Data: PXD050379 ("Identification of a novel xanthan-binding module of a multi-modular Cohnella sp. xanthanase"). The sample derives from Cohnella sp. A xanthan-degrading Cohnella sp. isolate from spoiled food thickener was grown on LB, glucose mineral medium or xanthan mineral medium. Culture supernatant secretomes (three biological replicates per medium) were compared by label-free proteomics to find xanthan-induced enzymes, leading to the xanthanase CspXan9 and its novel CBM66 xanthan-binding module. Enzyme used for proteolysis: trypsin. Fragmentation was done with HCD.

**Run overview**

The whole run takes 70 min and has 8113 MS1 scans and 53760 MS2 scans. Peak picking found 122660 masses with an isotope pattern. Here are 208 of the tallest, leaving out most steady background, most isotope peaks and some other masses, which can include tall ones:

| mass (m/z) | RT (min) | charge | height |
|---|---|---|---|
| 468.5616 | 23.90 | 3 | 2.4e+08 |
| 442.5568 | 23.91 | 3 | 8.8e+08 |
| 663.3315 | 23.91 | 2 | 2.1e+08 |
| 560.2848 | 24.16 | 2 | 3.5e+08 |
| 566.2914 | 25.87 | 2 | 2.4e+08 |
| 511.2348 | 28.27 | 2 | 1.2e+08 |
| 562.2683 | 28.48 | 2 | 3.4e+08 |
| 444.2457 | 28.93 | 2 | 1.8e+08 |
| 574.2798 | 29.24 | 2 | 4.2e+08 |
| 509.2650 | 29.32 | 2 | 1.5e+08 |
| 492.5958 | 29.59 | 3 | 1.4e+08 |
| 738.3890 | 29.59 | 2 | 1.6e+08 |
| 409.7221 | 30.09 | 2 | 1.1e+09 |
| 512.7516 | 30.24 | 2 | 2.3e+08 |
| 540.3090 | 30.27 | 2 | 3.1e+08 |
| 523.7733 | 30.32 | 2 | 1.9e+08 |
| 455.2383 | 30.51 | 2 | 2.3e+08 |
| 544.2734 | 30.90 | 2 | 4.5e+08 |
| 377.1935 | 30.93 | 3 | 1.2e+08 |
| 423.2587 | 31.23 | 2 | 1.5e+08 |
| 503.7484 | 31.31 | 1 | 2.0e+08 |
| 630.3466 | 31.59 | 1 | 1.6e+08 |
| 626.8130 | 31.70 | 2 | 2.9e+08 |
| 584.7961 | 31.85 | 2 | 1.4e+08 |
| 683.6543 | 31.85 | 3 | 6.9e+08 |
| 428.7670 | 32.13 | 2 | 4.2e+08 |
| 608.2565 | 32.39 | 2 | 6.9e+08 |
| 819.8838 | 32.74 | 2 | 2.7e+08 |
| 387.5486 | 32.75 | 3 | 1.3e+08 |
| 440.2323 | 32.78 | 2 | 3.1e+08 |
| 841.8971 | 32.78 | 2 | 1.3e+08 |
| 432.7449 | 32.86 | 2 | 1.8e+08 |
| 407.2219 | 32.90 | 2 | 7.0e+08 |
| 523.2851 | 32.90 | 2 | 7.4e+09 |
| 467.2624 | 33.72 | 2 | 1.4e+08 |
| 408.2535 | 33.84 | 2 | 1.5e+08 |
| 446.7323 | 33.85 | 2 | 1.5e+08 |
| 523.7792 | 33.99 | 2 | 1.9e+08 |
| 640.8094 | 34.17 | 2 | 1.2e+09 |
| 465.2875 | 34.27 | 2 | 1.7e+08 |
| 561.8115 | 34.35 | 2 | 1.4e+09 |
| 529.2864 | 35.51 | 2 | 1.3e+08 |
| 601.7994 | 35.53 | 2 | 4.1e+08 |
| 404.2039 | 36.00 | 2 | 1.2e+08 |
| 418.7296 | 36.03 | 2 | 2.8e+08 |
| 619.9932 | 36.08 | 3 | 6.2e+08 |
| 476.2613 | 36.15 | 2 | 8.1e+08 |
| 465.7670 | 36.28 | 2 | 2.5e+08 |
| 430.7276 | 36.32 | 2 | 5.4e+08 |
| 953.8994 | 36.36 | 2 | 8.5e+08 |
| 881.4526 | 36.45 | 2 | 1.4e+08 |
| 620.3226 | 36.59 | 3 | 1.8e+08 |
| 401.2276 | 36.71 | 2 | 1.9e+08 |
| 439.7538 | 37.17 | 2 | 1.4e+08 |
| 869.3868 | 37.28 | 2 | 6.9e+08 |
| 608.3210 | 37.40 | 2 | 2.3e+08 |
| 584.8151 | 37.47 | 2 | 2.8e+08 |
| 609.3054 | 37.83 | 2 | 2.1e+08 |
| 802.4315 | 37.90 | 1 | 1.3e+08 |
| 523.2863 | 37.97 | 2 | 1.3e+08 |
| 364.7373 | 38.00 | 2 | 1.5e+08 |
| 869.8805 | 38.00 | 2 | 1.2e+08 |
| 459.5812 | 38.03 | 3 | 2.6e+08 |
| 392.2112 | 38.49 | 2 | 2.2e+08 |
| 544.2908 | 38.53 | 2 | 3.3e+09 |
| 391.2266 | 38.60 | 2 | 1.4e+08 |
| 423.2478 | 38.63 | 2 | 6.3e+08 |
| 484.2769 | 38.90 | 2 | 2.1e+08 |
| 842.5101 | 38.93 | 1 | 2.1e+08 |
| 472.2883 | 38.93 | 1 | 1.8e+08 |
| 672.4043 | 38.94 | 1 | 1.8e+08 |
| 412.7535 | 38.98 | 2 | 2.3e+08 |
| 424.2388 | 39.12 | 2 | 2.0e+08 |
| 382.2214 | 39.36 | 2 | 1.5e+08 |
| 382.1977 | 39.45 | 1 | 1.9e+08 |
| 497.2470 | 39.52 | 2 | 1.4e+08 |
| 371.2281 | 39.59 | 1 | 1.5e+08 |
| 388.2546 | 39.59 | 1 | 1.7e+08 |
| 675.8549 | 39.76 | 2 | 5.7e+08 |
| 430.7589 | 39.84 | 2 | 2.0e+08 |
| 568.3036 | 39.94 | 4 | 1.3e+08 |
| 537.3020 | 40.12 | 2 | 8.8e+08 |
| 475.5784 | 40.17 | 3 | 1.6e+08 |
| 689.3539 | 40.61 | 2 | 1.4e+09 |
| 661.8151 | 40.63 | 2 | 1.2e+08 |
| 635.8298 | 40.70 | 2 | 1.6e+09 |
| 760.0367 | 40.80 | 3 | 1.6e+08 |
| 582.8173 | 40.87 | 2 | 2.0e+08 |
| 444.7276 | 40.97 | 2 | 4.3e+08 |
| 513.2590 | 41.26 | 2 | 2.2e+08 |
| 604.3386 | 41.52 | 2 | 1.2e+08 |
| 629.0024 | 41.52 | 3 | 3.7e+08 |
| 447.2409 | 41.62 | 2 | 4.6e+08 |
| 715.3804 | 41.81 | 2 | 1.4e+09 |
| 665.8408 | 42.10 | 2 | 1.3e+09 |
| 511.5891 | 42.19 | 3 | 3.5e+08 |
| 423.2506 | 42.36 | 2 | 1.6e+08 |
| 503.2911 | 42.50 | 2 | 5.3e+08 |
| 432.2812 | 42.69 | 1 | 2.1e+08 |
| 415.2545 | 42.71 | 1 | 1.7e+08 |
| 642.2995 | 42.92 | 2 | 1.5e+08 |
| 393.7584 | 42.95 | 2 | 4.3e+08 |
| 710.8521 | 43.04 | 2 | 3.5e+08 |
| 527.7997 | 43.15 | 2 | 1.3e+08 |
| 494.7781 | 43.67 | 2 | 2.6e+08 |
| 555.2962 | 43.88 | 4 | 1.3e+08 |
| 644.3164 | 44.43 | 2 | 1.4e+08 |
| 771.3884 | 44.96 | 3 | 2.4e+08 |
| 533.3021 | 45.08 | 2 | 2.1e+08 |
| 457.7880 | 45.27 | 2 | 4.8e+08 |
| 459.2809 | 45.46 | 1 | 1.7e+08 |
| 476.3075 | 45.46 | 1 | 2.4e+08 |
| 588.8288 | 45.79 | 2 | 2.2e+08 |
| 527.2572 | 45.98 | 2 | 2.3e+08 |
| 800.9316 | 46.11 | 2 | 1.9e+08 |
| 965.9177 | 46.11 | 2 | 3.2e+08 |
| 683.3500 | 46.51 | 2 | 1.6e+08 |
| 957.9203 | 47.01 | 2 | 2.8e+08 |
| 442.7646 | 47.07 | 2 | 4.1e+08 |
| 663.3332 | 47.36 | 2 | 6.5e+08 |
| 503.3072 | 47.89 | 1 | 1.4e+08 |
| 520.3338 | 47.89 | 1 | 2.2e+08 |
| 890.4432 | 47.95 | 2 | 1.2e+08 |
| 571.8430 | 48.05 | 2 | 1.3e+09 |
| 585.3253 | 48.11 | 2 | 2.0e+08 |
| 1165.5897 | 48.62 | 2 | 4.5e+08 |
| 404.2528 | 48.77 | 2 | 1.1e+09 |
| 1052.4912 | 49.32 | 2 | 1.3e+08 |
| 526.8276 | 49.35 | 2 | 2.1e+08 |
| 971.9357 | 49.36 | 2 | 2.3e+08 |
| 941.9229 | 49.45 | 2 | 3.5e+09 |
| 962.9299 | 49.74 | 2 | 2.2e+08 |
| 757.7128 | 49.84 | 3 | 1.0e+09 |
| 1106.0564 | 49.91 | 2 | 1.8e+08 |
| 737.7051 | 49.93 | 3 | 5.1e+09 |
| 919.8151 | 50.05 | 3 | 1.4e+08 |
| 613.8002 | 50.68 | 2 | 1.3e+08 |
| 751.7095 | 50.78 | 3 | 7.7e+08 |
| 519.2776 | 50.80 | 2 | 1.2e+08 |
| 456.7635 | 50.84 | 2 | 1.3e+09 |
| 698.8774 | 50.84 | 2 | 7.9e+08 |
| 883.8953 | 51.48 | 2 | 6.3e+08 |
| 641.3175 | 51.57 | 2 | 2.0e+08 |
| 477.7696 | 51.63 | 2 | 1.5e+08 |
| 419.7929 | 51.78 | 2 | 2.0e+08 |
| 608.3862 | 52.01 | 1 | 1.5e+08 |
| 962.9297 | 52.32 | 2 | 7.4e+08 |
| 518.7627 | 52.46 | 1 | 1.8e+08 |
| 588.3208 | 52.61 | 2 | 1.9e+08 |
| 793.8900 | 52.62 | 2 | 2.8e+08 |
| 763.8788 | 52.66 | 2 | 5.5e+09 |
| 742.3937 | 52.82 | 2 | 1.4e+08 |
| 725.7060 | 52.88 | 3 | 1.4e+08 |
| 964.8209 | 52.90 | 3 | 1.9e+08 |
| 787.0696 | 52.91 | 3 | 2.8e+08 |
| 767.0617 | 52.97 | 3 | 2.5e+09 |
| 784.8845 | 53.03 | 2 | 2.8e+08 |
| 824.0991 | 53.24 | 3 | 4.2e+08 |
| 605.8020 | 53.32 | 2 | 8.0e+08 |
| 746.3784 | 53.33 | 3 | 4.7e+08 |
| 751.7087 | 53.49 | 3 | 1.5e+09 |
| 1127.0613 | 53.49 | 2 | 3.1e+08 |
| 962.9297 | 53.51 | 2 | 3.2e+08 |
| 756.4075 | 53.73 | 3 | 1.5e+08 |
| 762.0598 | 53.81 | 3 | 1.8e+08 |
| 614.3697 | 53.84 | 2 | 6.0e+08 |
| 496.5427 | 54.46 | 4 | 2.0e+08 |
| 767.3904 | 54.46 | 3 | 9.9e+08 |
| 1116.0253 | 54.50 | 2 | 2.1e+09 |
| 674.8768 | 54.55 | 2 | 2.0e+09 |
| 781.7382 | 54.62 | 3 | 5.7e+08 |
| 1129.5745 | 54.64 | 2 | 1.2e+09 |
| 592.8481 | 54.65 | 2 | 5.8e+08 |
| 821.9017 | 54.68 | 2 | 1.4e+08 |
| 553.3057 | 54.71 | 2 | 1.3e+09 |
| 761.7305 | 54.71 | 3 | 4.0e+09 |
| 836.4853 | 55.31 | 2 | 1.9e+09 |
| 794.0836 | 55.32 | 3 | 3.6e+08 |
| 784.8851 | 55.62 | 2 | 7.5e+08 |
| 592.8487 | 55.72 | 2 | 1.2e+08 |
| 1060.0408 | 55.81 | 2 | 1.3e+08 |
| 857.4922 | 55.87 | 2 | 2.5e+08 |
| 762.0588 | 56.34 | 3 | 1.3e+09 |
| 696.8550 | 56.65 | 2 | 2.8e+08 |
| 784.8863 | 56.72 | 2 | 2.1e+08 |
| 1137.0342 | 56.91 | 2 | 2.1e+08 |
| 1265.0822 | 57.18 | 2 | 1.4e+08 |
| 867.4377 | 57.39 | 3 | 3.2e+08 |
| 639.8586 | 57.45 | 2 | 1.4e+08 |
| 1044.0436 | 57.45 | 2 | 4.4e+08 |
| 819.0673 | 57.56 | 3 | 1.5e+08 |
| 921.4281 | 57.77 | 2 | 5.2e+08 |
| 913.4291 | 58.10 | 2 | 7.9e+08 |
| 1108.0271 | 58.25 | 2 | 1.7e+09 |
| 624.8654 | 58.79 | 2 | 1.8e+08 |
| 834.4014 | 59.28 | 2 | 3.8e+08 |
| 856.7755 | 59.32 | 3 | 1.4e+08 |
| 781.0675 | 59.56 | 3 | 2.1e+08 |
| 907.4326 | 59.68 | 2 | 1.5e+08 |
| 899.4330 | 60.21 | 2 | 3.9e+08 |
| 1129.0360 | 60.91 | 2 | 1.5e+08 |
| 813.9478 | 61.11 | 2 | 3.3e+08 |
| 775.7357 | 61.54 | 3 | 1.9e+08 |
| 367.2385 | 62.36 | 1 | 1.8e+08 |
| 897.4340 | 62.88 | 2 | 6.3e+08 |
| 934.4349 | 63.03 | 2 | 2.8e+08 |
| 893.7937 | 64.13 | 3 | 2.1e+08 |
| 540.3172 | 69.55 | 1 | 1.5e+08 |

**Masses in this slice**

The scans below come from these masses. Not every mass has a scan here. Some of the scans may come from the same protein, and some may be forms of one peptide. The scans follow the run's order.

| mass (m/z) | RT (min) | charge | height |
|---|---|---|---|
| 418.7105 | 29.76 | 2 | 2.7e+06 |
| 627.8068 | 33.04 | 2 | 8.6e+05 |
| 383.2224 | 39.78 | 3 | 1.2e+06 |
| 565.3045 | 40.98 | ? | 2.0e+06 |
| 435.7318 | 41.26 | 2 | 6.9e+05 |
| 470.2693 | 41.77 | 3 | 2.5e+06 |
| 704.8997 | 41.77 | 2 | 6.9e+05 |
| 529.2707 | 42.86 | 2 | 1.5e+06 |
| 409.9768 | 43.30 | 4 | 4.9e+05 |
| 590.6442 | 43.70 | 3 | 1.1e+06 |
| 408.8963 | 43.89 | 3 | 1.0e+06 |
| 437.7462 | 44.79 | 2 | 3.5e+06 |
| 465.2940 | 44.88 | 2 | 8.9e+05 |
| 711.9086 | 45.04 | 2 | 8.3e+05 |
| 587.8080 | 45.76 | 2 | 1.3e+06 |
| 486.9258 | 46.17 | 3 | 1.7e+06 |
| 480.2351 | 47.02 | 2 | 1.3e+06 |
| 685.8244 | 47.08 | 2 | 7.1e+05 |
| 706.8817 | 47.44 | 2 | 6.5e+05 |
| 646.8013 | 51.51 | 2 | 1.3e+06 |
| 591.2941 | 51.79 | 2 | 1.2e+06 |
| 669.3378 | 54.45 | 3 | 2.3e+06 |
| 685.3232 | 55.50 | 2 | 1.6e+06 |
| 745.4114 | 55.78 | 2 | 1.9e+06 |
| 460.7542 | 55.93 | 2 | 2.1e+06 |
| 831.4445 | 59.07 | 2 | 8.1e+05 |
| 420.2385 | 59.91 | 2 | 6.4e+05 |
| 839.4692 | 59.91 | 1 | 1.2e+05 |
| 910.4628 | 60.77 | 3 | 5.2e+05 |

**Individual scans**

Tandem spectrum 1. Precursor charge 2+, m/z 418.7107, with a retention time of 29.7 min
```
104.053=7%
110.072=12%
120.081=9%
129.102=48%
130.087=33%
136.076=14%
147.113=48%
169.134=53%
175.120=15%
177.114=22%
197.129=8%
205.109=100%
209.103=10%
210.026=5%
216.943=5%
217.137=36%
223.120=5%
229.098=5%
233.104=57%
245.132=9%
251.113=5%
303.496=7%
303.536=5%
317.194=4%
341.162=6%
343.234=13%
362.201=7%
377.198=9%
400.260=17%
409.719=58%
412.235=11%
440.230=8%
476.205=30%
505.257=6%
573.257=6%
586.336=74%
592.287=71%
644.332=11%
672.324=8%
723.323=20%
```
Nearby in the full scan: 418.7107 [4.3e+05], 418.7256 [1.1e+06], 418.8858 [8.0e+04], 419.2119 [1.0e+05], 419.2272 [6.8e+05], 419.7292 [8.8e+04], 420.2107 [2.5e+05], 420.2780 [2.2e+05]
Match: LMSQAMR, good, 95%
Matched peaks: 104.053 is immonium M, 175.120 is y1, 217.137 is a2, 245.132 is b2, 377.198 is y3, 505.257 is y4, 592.287 is y5, 723.323 is y6

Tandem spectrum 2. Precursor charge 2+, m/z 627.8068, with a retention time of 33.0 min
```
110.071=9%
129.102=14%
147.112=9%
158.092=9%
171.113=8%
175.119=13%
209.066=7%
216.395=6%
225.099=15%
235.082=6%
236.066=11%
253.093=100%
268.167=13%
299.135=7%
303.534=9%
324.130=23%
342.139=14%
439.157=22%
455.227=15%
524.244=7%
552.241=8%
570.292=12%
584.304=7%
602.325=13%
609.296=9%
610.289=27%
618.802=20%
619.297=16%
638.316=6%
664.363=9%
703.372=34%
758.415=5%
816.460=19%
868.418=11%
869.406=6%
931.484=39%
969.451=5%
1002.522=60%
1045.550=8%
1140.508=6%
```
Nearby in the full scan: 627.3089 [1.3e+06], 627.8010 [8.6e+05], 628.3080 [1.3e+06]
Match: DHADLSGQIE[Methyl]R, tentative, 55%
Matched peaks: 110.071 is immonium H, 158.092 is y1-NH3, 175.119 is y1, 225.099 is a2, 235.082 is b2-H2O, 253.093 is b2, 324.130 is b3, 439.157 is b4, 524.244 is a5, 552.241 is b5, 570.292 is y10(2+), 618.802 is precursor-H2O(2+), 619.297 is precursor-NH3(2+), 703.372 is y6, 816.460 is y7, 931.484 is y8, 1002.522 is y9

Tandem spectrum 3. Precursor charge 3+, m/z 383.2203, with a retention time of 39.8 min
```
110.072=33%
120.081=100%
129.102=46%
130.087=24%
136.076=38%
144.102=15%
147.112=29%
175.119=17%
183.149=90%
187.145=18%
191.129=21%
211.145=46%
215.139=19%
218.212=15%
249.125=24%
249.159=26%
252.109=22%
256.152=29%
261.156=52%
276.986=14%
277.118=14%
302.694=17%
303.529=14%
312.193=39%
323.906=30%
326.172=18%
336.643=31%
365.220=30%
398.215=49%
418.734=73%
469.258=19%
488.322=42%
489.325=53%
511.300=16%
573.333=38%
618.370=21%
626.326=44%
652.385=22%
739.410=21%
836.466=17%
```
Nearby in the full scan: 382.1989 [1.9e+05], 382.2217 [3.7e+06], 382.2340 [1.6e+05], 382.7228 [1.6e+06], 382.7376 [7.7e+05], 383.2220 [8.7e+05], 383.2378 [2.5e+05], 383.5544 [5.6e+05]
Match: PLTPLDIHNK, firm, 99%
Matched peaks: 110.072 is immonium H, 129.102 is y1-H2O, 130.087 is y1-NH3, 147.112 is y1, 183.149 is a2, 187.145 is int(LT-CO), 211.145 is b2, 215.139 is int(LT), 252.109 is int(HN), 256.152 is y4(2+), 261.156 is y2, 312.193 is b3, 326.172 is int(PLD), 398.215 is y3, 418.734 is y7(2+), 469.258 is y8(2+), 511.300 is y4, 626.326 is y5, 739.410 is y6, 836.466 is y7

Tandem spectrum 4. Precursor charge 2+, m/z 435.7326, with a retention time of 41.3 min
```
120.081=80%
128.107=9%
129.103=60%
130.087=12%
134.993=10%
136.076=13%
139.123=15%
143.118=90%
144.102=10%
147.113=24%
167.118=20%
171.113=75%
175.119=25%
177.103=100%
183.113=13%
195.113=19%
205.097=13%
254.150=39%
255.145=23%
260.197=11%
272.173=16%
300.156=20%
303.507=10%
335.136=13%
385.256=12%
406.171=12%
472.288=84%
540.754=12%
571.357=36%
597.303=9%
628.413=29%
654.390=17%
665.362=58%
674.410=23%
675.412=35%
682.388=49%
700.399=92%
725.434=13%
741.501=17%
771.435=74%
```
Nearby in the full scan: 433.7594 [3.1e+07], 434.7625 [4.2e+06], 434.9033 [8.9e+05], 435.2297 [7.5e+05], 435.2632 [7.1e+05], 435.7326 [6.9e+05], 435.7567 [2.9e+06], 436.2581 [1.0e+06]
Match: GFGNYALK picked at isotope +1, tentative, 45%
Matched peaks: 120.081 is immonium F, 129.103 is y1-H2O, 130.087 is y1-NH3, 136.076 is immonium Y, 147.113 is y1, 177.103 is a2, 205.097 is b2, 260.197 is y2, 335.136 is int(GNY), 406.171 is int(GNYA), 665.362 is y6

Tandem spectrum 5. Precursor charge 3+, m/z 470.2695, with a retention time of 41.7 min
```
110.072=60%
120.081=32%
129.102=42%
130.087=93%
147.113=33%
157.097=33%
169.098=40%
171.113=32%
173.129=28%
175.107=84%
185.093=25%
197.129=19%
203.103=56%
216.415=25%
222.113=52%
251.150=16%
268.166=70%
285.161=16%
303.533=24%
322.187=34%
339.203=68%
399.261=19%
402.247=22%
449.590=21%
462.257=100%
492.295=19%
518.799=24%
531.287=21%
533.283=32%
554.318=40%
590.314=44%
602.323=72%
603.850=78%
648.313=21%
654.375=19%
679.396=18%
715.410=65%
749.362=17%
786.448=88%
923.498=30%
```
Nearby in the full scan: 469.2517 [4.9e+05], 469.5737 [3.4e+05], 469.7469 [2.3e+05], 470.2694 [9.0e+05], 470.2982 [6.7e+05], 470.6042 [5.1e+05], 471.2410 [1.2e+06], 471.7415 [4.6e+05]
Match: TTVALHAIAEVQR, firm, 99%
Matched peaks: 110.072 is immonium H, 171.113 is int(VA), 175.107 is a2, 185.093 is b2-H2O, 203.103 is b2, 251.150 is int(LH), 322.187 is int(ALH), 402.247 is y3, 462.257 is y8(2+), 518.799 is y9(2+), 531.287 is y4, 554.318 is y10(2+), 602.323 is y5, 603.850 is y11(2+), 654.375 is y12(2+), 715.410 is y6, 786.448 is y7, 923.498 is y8

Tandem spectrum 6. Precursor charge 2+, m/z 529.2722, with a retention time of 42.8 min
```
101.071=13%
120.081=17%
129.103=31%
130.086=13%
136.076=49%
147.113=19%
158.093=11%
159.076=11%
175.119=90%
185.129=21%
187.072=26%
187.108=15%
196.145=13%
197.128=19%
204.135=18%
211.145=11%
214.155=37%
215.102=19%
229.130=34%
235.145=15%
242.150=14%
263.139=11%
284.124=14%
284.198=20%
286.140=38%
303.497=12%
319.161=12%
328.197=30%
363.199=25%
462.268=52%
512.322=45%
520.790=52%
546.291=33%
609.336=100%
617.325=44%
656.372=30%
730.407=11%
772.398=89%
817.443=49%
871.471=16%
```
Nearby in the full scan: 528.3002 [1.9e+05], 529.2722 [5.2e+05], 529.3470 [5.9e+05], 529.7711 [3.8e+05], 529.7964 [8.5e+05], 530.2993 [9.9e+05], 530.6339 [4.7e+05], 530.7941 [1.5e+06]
Match: ADVYFVSTR, firm, 99%
Matched peaks: 120.081 is immonium F, 136.076 is immonium Y, 158.093 is y1-NH3, 159.076 is a2, 175.119 is y1, 187.072 is b2, 187.108 is int(VS), 215.102 is int(DV), 235.145 is int(VY-CO), 263.139 is int(VY), 286.140 is b3, 363.199 is y3, 462.268 is y4, 609.336 is y5, 772.398 is y6, 871.471 is y7

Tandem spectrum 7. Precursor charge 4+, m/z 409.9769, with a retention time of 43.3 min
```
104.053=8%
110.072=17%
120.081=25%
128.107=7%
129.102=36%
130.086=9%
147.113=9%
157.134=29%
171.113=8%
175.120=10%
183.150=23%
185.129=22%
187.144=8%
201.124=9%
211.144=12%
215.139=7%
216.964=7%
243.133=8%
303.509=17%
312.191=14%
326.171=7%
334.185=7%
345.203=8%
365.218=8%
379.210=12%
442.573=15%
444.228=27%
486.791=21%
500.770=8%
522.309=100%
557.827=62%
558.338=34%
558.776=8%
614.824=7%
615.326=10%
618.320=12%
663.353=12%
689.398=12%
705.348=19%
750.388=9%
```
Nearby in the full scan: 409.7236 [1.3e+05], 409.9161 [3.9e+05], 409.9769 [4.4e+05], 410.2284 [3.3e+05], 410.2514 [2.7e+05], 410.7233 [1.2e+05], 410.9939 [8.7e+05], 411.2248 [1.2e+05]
Relative to scan 3, the neutral mass is about 489.24 Da heavier. Recurring here: scan 3's b2 and b3. Moved by the same mass, divided by the ion's charge: that scan's y2 to 750.388 (y6 here), y4(2+) to 500.770 (y8(2+) here), y7(2+) to 663.353 (y11(2+) here).
Match: PLTPLDIHNKEFGR, firm, 99%
Matched peaks: 110.072 is immonium H, 120.081 is immonium F, 175.120 is y1, 183.150 is a2, 211.144 is b2, 312.191 is b3, 326.171 is int(PLD), 334.185 is y8(3+), 379.210 is y3, 442.573 is y11(3+), 444.228 is y7(2+), 500.770 is y8(2+), 614.824 is y10(2+), 615.326 is y10(2+) 13C, 663.353 is y11(2+), 750.388 is y6

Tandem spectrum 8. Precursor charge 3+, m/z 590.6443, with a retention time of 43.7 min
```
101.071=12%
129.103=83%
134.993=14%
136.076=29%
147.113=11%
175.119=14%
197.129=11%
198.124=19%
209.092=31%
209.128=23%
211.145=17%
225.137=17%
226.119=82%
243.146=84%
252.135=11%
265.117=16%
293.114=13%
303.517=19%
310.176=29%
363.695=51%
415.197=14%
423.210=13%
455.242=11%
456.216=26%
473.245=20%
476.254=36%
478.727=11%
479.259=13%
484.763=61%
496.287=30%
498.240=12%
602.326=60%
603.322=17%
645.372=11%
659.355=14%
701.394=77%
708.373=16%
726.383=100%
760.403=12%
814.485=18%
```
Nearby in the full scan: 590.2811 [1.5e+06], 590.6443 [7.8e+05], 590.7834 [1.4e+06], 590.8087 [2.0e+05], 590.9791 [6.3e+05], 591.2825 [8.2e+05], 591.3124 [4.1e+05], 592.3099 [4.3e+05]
Match: DNKDLQNQIVGLQER, good, 90%
Matched peaks: 101.071 is immonium Q, 175.119 is y1, 415.197 is y3-NH3, 478.727 is b8(2+), 602.326 is y5, 701.394 is y6, 814.485 is y7

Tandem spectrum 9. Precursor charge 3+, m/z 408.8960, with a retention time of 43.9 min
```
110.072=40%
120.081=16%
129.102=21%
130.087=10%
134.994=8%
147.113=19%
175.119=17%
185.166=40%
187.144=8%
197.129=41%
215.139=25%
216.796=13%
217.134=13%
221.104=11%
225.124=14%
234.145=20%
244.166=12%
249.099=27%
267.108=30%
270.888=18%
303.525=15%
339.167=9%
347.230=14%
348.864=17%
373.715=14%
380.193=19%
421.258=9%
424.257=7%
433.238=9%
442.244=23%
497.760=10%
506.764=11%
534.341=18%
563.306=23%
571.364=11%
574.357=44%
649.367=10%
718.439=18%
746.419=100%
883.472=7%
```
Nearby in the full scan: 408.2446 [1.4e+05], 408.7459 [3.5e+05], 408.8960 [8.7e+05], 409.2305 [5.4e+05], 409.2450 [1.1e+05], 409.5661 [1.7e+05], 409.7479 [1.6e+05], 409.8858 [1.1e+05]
Match: VIEHPDIFVR, firm, 99%
Matched peaks: 110.072 is immonium H, 120.081 is immonium F, 175.119 is y1, 185.166 is a2, 249.099 is int(EH-H2O), 267.108 is int(EH), 373.715 is y6(2+), 380.193 is int(IEH), 421.258 is y3, 433.238 is y7-H2O(2+), 442.244 is y7(2+), 497.760 is y8-H2O(2+), 506.764 is y8(2+), 534.341 is y4, 563.306 is y9(2+), 649.367 is y5, 746.419 is y6, 883.472 is y7

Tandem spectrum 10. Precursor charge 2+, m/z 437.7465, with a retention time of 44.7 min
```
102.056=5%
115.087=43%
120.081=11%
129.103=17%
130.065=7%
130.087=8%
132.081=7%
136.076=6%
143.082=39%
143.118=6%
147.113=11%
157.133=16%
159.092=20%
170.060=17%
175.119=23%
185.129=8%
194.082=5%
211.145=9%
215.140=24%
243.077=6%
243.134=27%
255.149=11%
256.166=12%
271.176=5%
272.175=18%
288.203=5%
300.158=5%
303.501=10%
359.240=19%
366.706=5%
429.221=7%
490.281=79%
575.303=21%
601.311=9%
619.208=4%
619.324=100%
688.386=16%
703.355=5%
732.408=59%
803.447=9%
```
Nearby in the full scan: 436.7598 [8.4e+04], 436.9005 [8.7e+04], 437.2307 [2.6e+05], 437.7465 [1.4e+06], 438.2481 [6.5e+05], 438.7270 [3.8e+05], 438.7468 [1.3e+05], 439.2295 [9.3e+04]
Match: AALEMALR, firm, 99%
Matched peaks: 102.056 is immonium E, 115.087 is a2, 143.082 is b2, 157.133 is int(AL-CO), 175.119 is y1, 185.129 is int(AL), 215.140 is int(LE-CO), 243.134 is int(LE), 256.166 is b3, 271.176 is y2-NH3, 288.203 is y2, 359.240 is y3, 366.706 is y6(2+), 490.281 is y4, 601.311 is y5-H2O, 619.324 is y5, 732.408 is y6, 803.447 is y7

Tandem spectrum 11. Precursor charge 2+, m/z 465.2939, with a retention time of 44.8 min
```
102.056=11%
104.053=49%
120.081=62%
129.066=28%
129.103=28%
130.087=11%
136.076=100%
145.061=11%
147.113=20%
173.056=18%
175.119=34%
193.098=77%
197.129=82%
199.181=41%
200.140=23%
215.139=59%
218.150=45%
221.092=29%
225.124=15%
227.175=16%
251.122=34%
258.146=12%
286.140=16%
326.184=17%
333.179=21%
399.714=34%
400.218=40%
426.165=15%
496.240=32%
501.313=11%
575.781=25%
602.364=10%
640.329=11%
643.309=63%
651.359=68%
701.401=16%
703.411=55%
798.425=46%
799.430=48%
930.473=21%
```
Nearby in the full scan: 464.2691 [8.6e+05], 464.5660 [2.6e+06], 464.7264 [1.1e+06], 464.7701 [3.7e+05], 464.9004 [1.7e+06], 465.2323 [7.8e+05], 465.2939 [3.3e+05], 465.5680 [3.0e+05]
Match: LLTTVLNR, fair, 80%
Matched peaks: 175.119 is y1, 199.181 is a2, 227.175 is b2, 501.313 is y4, 602.364 is y5, 703.411 is y6

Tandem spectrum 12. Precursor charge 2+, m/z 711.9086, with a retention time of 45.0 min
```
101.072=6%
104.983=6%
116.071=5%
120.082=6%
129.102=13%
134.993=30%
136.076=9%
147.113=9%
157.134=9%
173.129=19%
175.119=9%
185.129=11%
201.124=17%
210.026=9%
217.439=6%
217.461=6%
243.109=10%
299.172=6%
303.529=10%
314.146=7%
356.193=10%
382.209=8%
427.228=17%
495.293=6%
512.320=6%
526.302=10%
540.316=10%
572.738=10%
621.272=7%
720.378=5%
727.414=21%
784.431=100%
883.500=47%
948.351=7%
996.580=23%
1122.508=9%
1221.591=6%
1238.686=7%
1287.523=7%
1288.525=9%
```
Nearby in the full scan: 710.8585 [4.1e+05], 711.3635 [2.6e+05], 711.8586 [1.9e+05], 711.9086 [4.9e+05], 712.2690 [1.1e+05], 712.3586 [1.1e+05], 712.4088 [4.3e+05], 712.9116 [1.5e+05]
Match: LQNALTFLFTVR, tentative, 60%
Matched peaks: 101.072 is immonium Q, 120.082 is immonium F, 175.119 is y1, 299.172 is int(NAL), 314.146 is int(QNA), 356.193 is b3, 427.228 is b4, 512.320 is a5, 540.316 is b5, 883.500 is y7, 996.580 is y8

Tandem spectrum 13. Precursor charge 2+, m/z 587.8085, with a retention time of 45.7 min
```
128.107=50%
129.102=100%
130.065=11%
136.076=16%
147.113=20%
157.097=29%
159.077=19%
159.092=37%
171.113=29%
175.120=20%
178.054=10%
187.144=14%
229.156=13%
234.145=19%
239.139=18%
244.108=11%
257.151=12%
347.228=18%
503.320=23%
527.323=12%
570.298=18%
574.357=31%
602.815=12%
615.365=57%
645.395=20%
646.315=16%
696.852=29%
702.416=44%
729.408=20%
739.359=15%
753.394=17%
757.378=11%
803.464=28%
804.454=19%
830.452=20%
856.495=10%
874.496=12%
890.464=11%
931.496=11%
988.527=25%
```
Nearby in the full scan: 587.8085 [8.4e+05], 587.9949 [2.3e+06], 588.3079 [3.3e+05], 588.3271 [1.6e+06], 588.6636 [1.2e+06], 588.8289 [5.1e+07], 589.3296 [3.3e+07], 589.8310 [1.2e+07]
Match: WGTTNPVIMR, firm, 99%
Matched peaks: 159.092 is immonium W, 175.120 is y1, 244.108 is b2, 615.365 is y5, 729.408 is y6, 830.452 is y7, 931.496 is y8, 988.527 is y9

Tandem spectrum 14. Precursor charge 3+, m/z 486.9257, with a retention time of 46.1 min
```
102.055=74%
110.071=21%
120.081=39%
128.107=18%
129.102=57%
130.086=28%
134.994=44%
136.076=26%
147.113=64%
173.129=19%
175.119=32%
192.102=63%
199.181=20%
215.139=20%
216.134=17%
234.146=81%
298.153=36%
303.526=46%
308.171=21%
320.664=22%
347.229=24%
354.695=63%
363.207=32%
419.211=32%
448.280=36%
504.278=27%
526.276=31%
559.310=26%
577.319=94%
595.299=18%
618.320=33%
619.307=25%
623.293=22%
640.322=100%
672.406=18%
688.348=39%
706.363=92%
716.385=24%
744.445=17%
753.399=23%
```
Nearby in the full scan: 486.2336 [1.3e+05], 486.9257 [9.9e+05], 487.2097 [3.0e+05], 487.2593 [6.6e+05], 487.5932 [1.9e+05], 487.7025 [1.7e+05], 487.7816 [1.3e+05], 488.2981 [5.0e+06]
Match: LGHFANIEETLSK, firm, 99%
Matched peaks: 102.055 is immonium E, 110.071 is immonium H, 120.081 is immonium F, 129.102 is y1-H2O, 130.086 is y1-NH3, 147.113 is y1, 215.139 is int(TL), 216.134 is y2-H2O, 234.146 is y2, 308.171 is b3, 320.664 is b6(2+), 347.229 is y3, 448.280 is y4, 526.276 is b5, 559.310 is y5-H2O, 577.319 is y5, 623.293 is b6-NH3, 640.322 is b6, 688.348 is y6-H2O, 706.363 is y6, 753.399 is b7

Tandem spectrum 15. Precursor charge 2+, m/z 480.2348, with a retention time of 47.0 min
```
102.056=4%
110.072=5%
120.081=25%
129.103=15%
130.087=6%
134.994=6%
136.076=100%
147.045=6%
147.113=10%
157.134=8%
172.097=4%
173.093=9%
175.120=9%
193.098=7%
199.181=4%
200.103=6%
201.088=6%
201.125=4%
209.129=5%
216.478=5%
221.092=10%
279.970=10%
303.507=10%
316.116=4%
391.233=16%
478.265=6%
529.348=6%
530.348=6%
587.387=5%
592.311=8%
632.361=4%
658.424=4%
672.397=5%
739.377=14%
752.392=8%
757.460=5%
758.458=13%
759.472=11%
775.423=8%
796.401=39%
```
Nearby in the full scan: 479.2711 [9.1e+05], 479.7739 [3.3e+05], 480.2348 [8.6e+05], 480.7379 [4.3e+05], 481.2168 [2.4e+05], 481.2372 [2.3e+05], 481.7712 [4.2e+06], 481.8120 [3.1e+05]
Match: YGFNSPFK, firm, 99%
Matched peaks: 120.081 is immonium F, 129.103 is y1-H2O, 130.087 is y1-NH3, 136.076 is immonium Y, 147.113 is y1, 193.098 is a2, 221.092 is b2, 391.233 is y3, 478.265 is y4, 592.311 is y5, 739.377 is y6, 796.401 is y7

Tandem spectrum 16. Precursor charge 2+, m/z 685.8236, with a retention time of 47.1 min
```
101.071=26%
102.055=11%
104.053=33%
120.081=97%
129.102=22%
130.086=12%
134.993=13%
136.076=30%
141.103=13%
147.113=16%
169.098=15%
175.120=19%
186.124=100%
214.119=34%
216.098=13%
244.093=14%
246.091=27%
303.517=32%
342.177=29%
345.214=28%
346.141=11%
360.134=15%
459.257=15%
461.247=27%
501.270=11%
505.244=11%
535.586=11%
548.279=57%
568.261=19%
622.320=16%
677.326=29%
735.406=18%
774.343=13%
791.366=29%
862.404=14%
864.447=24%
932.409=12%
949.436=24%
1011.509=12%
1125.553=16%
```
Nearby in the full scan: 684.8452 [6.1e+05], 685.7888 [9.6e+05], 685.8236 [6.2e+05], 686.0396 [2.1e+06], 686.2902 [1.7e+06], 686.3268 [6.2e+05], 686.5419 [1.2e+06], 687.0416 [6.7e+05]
Match: MNNFELYNPTK, firm, 99%
Matched peaks: 102.055 is immonium E, 104.053 is immonium M, 120.081 is immonium F, 129.102 is y1-H2O, 130.086 is y1-NH3, 136.076 is immonium Y, 147.113 is y1, 246.091 is b2, 345.214 is y3, 360.134 is b3, 459.257 is y4, 622.320 is y5, 735.406 is y6, 864.447 is y7, 1011.509 is y8, 1125.553 is y9

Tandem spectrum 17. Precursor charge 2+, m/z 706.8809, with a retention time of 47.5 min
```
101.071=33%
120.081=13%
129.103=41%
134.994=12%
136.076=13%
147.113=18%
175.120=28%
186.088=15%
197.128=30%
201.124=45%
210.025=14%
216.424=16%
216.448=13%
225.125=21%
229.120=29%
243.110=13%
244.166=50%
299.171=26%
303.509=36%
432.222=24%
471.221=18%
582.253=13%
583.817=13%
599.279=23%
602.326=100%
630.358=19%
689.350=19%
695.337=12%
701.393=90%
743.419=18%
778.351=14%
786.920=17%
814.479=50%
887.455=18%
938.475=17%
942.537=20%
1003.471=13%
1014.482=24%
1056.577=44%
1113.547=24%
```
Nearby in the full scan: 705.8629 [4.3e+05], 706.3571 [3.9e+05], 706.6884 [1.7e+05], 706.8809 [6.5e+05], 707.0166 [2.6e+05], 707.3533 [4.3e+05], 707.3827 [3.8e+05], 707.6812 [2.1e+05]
Relative to scan 8, the neutral mass is about 357.16 Da lighter. The peaks in common include that scan's y1, y5, y6 and y7.
Match: DLQNQIVGLQER, firm, 99%
Matched peaks: 101.071 is immonium Q, 175.120 is y1, 201.124 is a2, 229.120 is b2, 243.110 is int(QN), 299.171 is int(GLQ), 432.222 is y3, 471.221 is b4, 582.253 is b5-NH3, 583.817 is y10-H2O(2+), 599.279 is b5, 602.326 is y5, 695.337 is b6-NH3, 701.393 is y6, 814.479 is y7, 942.537 is y8, 1056.577 is y9

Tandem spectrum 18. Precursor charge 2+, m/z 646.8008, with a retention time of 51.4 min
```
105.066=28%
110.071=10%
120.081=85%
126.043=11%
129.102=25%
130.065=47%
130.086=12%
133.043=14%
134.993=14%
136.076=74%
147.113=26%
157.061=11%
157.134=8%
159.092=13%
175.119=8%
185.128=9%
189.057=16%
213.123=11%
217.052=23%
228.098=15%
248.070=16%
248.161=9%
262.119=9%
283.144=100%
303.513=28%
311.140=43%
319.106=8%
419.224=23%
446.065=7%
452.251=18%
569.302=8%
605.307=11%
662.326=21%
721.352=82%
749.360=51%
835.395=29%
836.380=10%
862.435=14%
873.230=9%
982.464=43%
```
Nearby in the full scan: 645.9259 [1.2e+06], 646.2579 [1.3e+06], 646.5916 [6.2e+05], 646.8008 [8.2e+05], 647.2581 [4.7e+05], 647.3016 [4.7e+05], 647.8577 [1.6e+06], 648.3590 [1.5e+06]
Match: FYFNPGDTGFK, firm, 99%
Matched peaks: 120.081 is immonium F, 129.102 is y1-H2O, 130.086 is y1-NH3, 136.076 is immonium Y, 147.113 is y1, 262.119 is int(FN), 283.144 is a2, 311.140 is b2, 452.251 is y4, 721.352 is y7, 835.395 is y8, 982.464 is y9

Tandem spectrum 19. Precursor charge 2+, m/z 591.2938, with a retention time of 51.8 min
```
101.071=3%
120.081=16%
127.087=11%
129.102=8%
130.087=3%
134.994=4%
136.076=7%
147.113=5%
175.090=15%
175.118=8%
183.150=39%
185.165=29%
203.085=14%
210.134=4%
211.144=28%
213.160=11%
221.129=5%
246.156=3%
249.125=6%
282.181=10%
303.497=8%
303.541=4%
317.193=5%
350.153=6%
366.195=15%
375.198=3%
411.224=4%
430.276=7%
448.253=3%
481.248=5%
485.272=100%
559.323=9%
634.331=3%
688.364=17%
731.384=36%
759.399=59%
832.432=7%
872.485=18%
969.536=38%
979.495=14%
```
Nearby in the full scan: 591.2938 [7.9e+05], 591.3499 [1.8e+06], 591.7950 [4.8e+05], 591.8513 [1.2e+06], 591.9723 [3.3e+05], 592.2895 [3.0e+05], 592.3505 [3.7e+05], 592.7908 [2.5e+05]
Match: AMFTPWTTAR, firm, 99%
Matched peaks: 120.081 is immonium F, 175.090 is a2, 175.118 is y1, 203.085 is b2, 246.156 is y2, 350.153 is b3, 366.195 is y6(2+), 448.253 is y4, 481.248 is y8-H2O(2+), 634.331 is y5, 731.384 is y6, 832.432 is y7, 979.495 is y8

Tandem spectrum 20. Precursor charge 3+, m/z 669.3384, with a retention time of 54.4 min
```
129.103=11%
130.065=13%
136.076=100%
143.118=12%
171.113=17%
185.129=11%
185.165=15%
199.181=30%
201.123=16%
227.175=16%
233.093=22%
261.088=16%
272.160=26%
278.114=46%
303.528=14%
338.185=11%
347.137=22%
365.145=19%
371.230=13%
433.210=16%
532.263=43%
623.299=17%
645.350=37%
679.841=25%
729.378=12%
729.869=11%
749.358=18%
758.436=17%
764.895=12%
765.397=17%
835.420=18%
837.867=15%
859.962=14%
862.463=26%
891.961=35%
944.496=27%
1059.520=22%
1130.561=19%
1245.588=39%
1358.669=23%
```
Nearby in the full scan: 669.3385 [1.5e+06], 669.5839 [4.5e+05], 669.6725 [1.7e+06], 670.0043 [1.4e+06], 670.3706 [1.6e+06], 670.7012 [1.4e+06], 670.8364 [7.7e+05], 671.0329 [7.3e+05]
Match: YNSLAVIDADGE[Methyl]VLGHYR, tentative, 60%
Matched peaks: 136.076 is immonium Y, 143.118 is int(AV-CO), 171.113 is int(AV), 185.129 is int(LA), 201.123 is int(SL), 261.088 is b2-NH3, 272.160 is int(SLA), 278.114 is b2, 338.185 is y2, 347.137 is b3-H2O, 365.145 is b3, 371.230 is int(SLAV), 532.263 is y4, 623.299 is y11(2+), 645.350 is y5, 679.841 is y12(2+), 729.378 is y13(2+), 764.895 is y14(2+), 765.397 is y14(2+) 13C, 944.496 is y8, 1059.520 is y9, 1130.561 is y10, 1245.588 is y11, 1358.669 is y12

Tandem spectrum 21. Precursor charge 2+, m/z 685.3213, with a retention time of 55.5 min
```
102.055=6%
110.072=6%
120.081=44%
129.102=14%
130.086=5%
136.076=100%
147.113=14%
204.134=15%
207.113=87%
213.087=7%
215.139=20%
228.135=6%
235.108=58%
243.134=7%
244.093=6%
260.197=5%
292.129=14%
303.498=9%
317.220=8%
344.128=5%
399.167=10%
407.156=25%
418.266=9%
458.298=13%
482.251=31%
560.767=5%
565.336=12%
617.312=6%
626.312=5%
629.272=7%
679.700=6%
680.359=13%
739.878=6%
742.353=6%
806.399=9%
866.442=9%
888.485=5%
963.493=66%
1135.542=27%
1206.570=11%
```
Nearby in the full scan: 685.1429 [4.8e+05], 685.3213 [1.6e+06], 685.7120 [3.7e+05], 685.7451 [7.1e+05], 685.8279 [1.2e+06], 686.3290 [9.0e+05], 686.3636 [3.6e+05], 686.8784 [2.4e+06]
Match: YAGDPWDFTIGK, good, 90%
Matched peaks: 120.081 is immonium F, 129.102 is y1-H2O, 130.086 is y1-NH3, 136.076 is immonium Y, 147.113 is y1, 204.134 is y2, 207.113 is a2, 213.087 is int(DP), 215.139 is int(TI), 235.108 is b2, 244.093 is int(AGD), 292.129 is b3, 317.220 is y3, 399.167 is int(DPW), 407.156 is b4, 418.266 is y4, 482.251 is y8(2+), 565.336 is y5, 680.359 is y6, 866.442 is y7, 963.493 is y8, 1135.542 is y10, 1206.570 is y11

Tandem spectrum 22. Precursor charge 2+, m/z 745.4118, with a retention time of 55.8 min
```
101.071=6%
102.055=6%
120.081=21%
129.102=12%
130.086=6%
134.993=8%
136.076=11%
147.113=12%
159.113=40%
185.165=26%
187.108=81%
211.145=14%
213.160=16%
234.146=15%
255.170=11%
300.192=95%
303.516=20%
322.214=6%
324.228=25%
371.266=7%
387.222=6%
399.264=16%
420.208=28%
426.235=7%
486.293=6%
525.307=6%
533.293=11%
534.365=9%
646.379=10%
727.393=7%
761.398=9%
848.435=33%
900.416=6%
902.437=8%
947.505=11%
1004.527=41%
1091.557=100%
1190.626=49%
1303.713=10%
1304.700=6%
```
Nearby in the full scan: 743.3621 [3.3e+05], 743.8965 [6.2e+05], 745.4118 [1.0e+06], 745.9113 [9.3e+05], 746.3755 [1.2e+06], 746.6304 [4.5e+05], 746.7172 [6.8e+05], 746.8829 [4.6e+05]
Match: SVIVSGVSDLLGESK, firm, 99%
Matched peaks: 102.055 is immonium E, 129.102 is y1-H2O, 130.086 is y1-NH3, 147.113 is y1, 159.113 is a2, 185.165 is int(VI-CO), 187.108 is b2, 213.160 is int(VI), 234.146 is y2, 300.192 is b3, 371.266 is a4, 399.264 is b4, 420.208 is y4, 486.293 is b5, 525.307 is b6-H2O, 533.293 is y5, 646.379 is y6, 761.398 is y7, 848.435 is y8, 947.505 is y9, 1004.527 is y10, 1091.557 is y11, 1190.626 is y12, 1303.713 is y13

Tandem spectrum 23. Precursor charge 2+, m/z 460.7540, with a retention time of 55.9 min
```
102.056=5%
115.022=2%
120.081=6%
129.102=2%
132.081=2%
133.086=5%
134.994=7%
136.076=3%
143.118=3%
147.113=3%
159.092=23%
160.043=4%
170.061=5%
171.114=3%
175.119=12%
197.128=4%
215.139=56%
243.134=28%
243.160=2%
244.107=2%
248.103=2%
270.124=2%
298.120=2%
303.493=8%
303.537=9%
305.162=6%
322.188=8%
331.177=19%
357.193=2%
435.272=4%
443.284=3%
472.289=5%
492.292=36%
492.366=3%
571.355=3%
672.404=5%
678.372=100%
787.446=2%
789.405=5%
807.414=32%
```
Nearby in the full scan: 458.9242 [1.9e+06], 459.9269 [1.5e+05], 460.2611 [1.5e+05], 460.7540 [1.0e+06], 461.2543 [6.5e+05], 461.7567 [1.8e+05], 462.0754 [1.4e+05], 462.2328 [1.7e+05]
Match: IEWGIFR, firm, 99%
Matched peaks: 102.056 is immonium E, 120.081 is immonium F, 143.118 is int(GI-CO), 159.092 is immonium W, 171.114 is int(GI), 175.119 is y1, 215.139 is a2, 243.134 is b2, 244.107 is int(WG), 305.162 is y2-NH3, 322.188 is y2, 331.177 is y5-NH3(2+), 357.193 is int(WGI), 435.272 is y3, 492.292 is y4, 678.372 is y5, 789.405 is y6-H2O, 807.414 is y6

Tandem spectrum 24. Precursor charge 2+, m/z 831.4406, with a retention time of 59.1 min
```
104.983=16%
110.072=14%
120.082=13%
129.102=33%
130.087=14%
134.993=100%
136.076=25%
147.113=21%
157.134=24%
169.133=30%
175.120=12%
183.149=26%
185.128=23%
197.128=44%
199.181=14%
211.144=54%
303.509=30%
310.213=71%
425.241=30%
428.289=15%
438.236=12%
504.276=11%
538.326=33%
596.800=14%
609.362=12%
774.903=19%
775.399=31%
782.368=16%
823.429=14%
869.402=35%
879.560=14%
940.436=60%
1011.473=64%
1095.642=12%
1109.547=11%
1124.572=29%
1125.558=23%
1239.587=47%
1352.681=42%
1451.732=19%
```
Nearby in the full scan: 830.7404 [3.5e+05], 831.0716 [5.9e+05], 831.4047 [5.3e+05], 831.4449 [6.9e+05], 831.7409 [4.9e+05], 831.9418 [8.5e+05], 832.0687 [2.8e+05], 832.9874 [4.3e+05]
Match: IPVIDLAASYDELSR, firm, 99%
Matched peaks: 136.076 is immonium Y, 157.134 is int(LA-CO), 169.133 is int(PV-CO), 175.120 is y1, 183.149 is a2, 185.128 is int(LA), 197.128 is int(PV), 211.144 is b2, 310.213 is b3, 425.241 is int(PVID), 504.276 is y4, 538.326 is b5, 609.362 is int(PVIDLA), 774.903 is y14(2+), 775.399 is y14(2+) 13C, 782.368 is y6, 869.402 is y7, 940.436 is y8, 1011.473 is y9, 1124.572 is y10, 1239.587 is y11, 1352.681 is y12, 1451.732 is y13

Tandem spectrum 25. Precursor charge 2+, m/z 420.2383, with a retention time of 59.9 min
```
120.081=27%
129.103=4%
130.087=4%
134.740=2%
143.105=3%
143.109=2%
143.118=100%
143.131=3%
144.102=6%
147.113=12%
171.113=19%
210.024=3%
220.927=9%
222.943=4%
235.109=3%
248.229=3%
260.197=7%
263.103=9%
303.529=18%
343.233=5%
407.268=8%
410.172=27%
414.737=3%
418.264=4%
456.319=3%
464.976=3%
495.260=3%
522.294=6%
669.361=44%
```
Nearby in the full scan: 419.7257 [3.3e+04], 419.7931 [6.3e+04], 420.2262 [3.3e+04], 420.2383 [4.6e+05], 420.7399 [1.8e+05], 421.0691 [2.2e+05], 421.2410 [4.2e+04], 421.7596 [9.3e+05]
Match: GLFDFIK, firm, 98%
Matched peaks: 120.081 is immonium F, 129.103 is y1-H2O, 130.087 is y1-NH3, 143.118 is a2, 147.113 is y1, 171.113 is b2, 235.109 is int(FD-CO), 260.197 is y2, 263.103 is int(FD), 407.268 is y3, 410.172 is int(FDF), 522.294 is y4, 669.361 is y5

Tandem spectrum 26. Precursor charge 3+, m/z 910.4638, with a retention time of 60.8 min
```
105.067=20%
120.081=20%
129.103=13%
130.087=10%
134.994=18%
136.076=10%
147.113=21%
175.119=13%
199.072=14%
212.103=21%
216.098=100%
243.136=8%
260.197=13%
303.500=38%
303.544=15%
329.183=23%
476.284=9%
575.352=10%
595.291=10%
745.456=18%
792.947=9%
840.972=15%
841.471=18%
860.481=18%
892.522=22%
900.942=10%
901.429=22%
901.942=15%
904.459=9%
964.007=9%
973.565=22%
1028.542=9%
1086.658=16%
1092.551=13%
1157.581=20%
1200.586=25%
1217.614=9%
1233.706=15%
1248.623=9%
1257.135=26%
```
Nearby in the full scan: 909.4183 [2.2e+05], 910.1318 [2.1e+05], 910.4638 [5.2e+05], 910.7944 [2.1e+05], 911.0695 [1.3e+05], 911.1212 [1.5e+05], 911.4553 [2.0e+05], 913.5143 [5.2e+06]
Match: SQLSEEEMNPHNVFIIDGIVSTIR picked at isotope +1, good, 95%
Matched peaks: 120.081 is immonium F, 175.119 is y1, 199.072 is b2-NH3, 212.103 is int(NP), 216.098 is b2, 329.183 is b3, 476.284 is y4, 575.352 is y5, 745.456 is y7, 840.972 is y15(2+), 841.471 is y15(2+) 13C, 860.481 is y8, 904.459 is precursor-NH3(3+), 973.565 is y9, 1086.658 is y10, 1092.551 is y19(2+), 1200.586 is y21(2+), 1233.706 is y11, 1248.623 is y22-NH3(2+), 1257.135 is y22(2+)

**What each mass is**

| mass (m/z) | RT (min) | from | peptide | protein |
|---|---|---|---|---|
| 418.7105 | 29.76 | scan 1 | LMSQAMR | recA |
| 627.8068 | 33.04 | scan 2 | DHADLSGQIE[Methyl]R (uncertain) | recA, if the peptide is right |
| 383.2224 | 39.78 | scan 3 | PLTPLDIHNK | DivIVA domain-containing protein (A0ABT6TIA2) |
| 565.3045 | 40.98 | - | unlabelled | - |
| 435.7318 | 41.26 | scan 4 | GFGNYALK picked at isotope +1 (only a guess) | SPFH domain-containing protein (A0ABT6TU78), if the peptide is right |
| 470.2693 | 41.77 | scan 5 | TTVALHAIAEVQR | recA |
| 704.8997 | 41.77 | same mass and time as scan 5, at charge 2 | TTVALHAIAEVQR | recA |
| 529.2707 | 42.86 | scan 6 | ADVYFVSTR | SPFH domain-containing protein (A0ABT6TU78) |
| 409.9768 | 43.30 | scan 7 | PLTPLDIHNKEFGR | DivIVA domain-containing protein (A0ABT6TIA2) |
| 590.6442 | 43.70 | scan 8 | DNKDLQNQIVGLQER | DivIVA domain-containing protein (A0ABT6TIA2) |
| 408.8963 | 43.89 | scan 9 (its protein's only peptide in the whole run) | VIEHPDIFVR | DUF3388 domain-containing protein (A0ABT6TH20) (rests on one peptide) |
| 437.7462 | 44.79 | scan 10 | AALEMALR | recA |
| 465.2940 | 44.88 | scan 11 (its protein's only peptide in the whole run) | LLTTVLNR (uncertain) | cysteine-S-conjugate beta-lyase (A0ABT6TCV7), if the peptide is right (rests on one peptide) |
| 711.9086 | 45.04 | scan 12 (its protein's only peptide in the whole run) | LQNALTFLFTVR (uncertain) | Alpha-amylase family glycosyl hydrolase (A0ABT6TMU1), if the peptide is right (rests on one peptide) |
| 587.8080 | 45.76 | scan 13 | WGTTNPVIMR | SPFH domain-containing protein (A0ABT6TU78) |
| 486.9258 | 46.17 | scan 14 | LGHFANIEETLSK | DivIVA domain-containing protein (A0ABT6TIA2) |
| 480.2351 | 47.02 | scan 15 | YGFNSPFK | SPFH domain-containing protein (A0ABT6TU78) |
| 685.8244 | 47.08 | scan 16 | MNNFELYNPTK | Iron-containing alcohol dehydrogenase (A0ABT6TAZ6) |
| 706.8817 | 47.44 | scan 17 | DLQNQIVGLQER | DivIVA domain-containing protein (A0ABT6TIA2) |
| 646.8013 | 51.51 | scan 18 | FYFNPGDTGFK | aguB |
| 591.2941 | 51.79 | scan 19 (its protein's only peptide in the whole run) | AMFTPWTTAR | TIM barrel protein (A0ABT6TGU1) (rests on one peptide) |
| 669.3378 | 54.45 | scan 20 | YNSLAVIDADGE[Methyl]VLGHYR (uncertain) | aguB, if the peptide is right |
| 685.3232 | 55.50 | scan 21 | YAGDPWDFTIGK | Iron-containing alcohol dehydrogenase (A0ABT6TAZ6) |
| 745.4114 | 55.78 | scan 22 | SVIVSGVSDLLGESK | SPFH domain-containing protein (A0ABT6TU78) |
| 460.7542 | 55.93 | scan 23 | IEWGIFR | aguB |
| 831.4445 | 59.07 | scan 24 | IPVIDLAASYDELSR | SPFH domain-containing protein (A0ABT6TU78) |
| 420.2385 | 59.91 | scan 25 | GLFDFIK | SPFH domain-containing protein (A0ABT6TU78) |
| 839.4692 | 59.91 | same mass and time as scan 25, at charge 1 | GLFDFIK | SPFH domain-containing protein (A0ABT6TU78) |
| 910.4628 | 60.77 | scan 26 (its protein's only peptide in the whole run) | SQLSEEEMNPHNVFIIDGIVSTIR picked at isotope +1 | DUF3388 domain-containing protein (A0ABT6TH20) (rests on one peptide) |

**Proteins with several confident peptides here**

- Scans 1, 5 and 10: 3 peptides of Protein RecA (recA, A0ABT6TJW0, Cohnella hashimotonis). These scans cover residues 6-13, 71-83 and 168-174 of its 352 residues. Scan 2 may belong here too.
- Scans 3, 7, 8, 14 and 17: 5 peptides of DivIVA domain-containing protein (KB449_16310, A0ABT6TIA2, Cohnella hashimotonis). These scans cover residues 2-15 and 42-69 of its 170 residues.
- Scans 6, 13, 15, 22, 24 and 25: 6 peptides of SPFH domain-containing protein (KB449_36050, A0ABT6TU78, Cohnella hashimotonis). These scans cover residues 2-8, 84-100, 107-116 and 163-192 of its 364 residues. Scan 4 may belong here too.
- Scans 9 and 26: 2 peptides of DUF3388 domain-containing protein (KB449_14295, A0ABT6TH20, Cohnella hashimotonis). These scans cover residues 167-190 and 210-219 of its 256 residues.
- Scans 16 and 21: 2 peptides of Iron-containing alcohol dehydrogenase (KB449_03530, A0ABT6TAZ6, Cohnella hashimotonis). These scans cover residues 1-11 and 113-124 of its 387 residues.
- Scans 18 and 23: 2 peptides of N-carbamoylputrescine amidase (aguB, A0ABT6TQ05, Cohnella hashimotonis). These scans cover residues 129-139 and 266-272 of its 291 residues. Scan 20 may belong here too.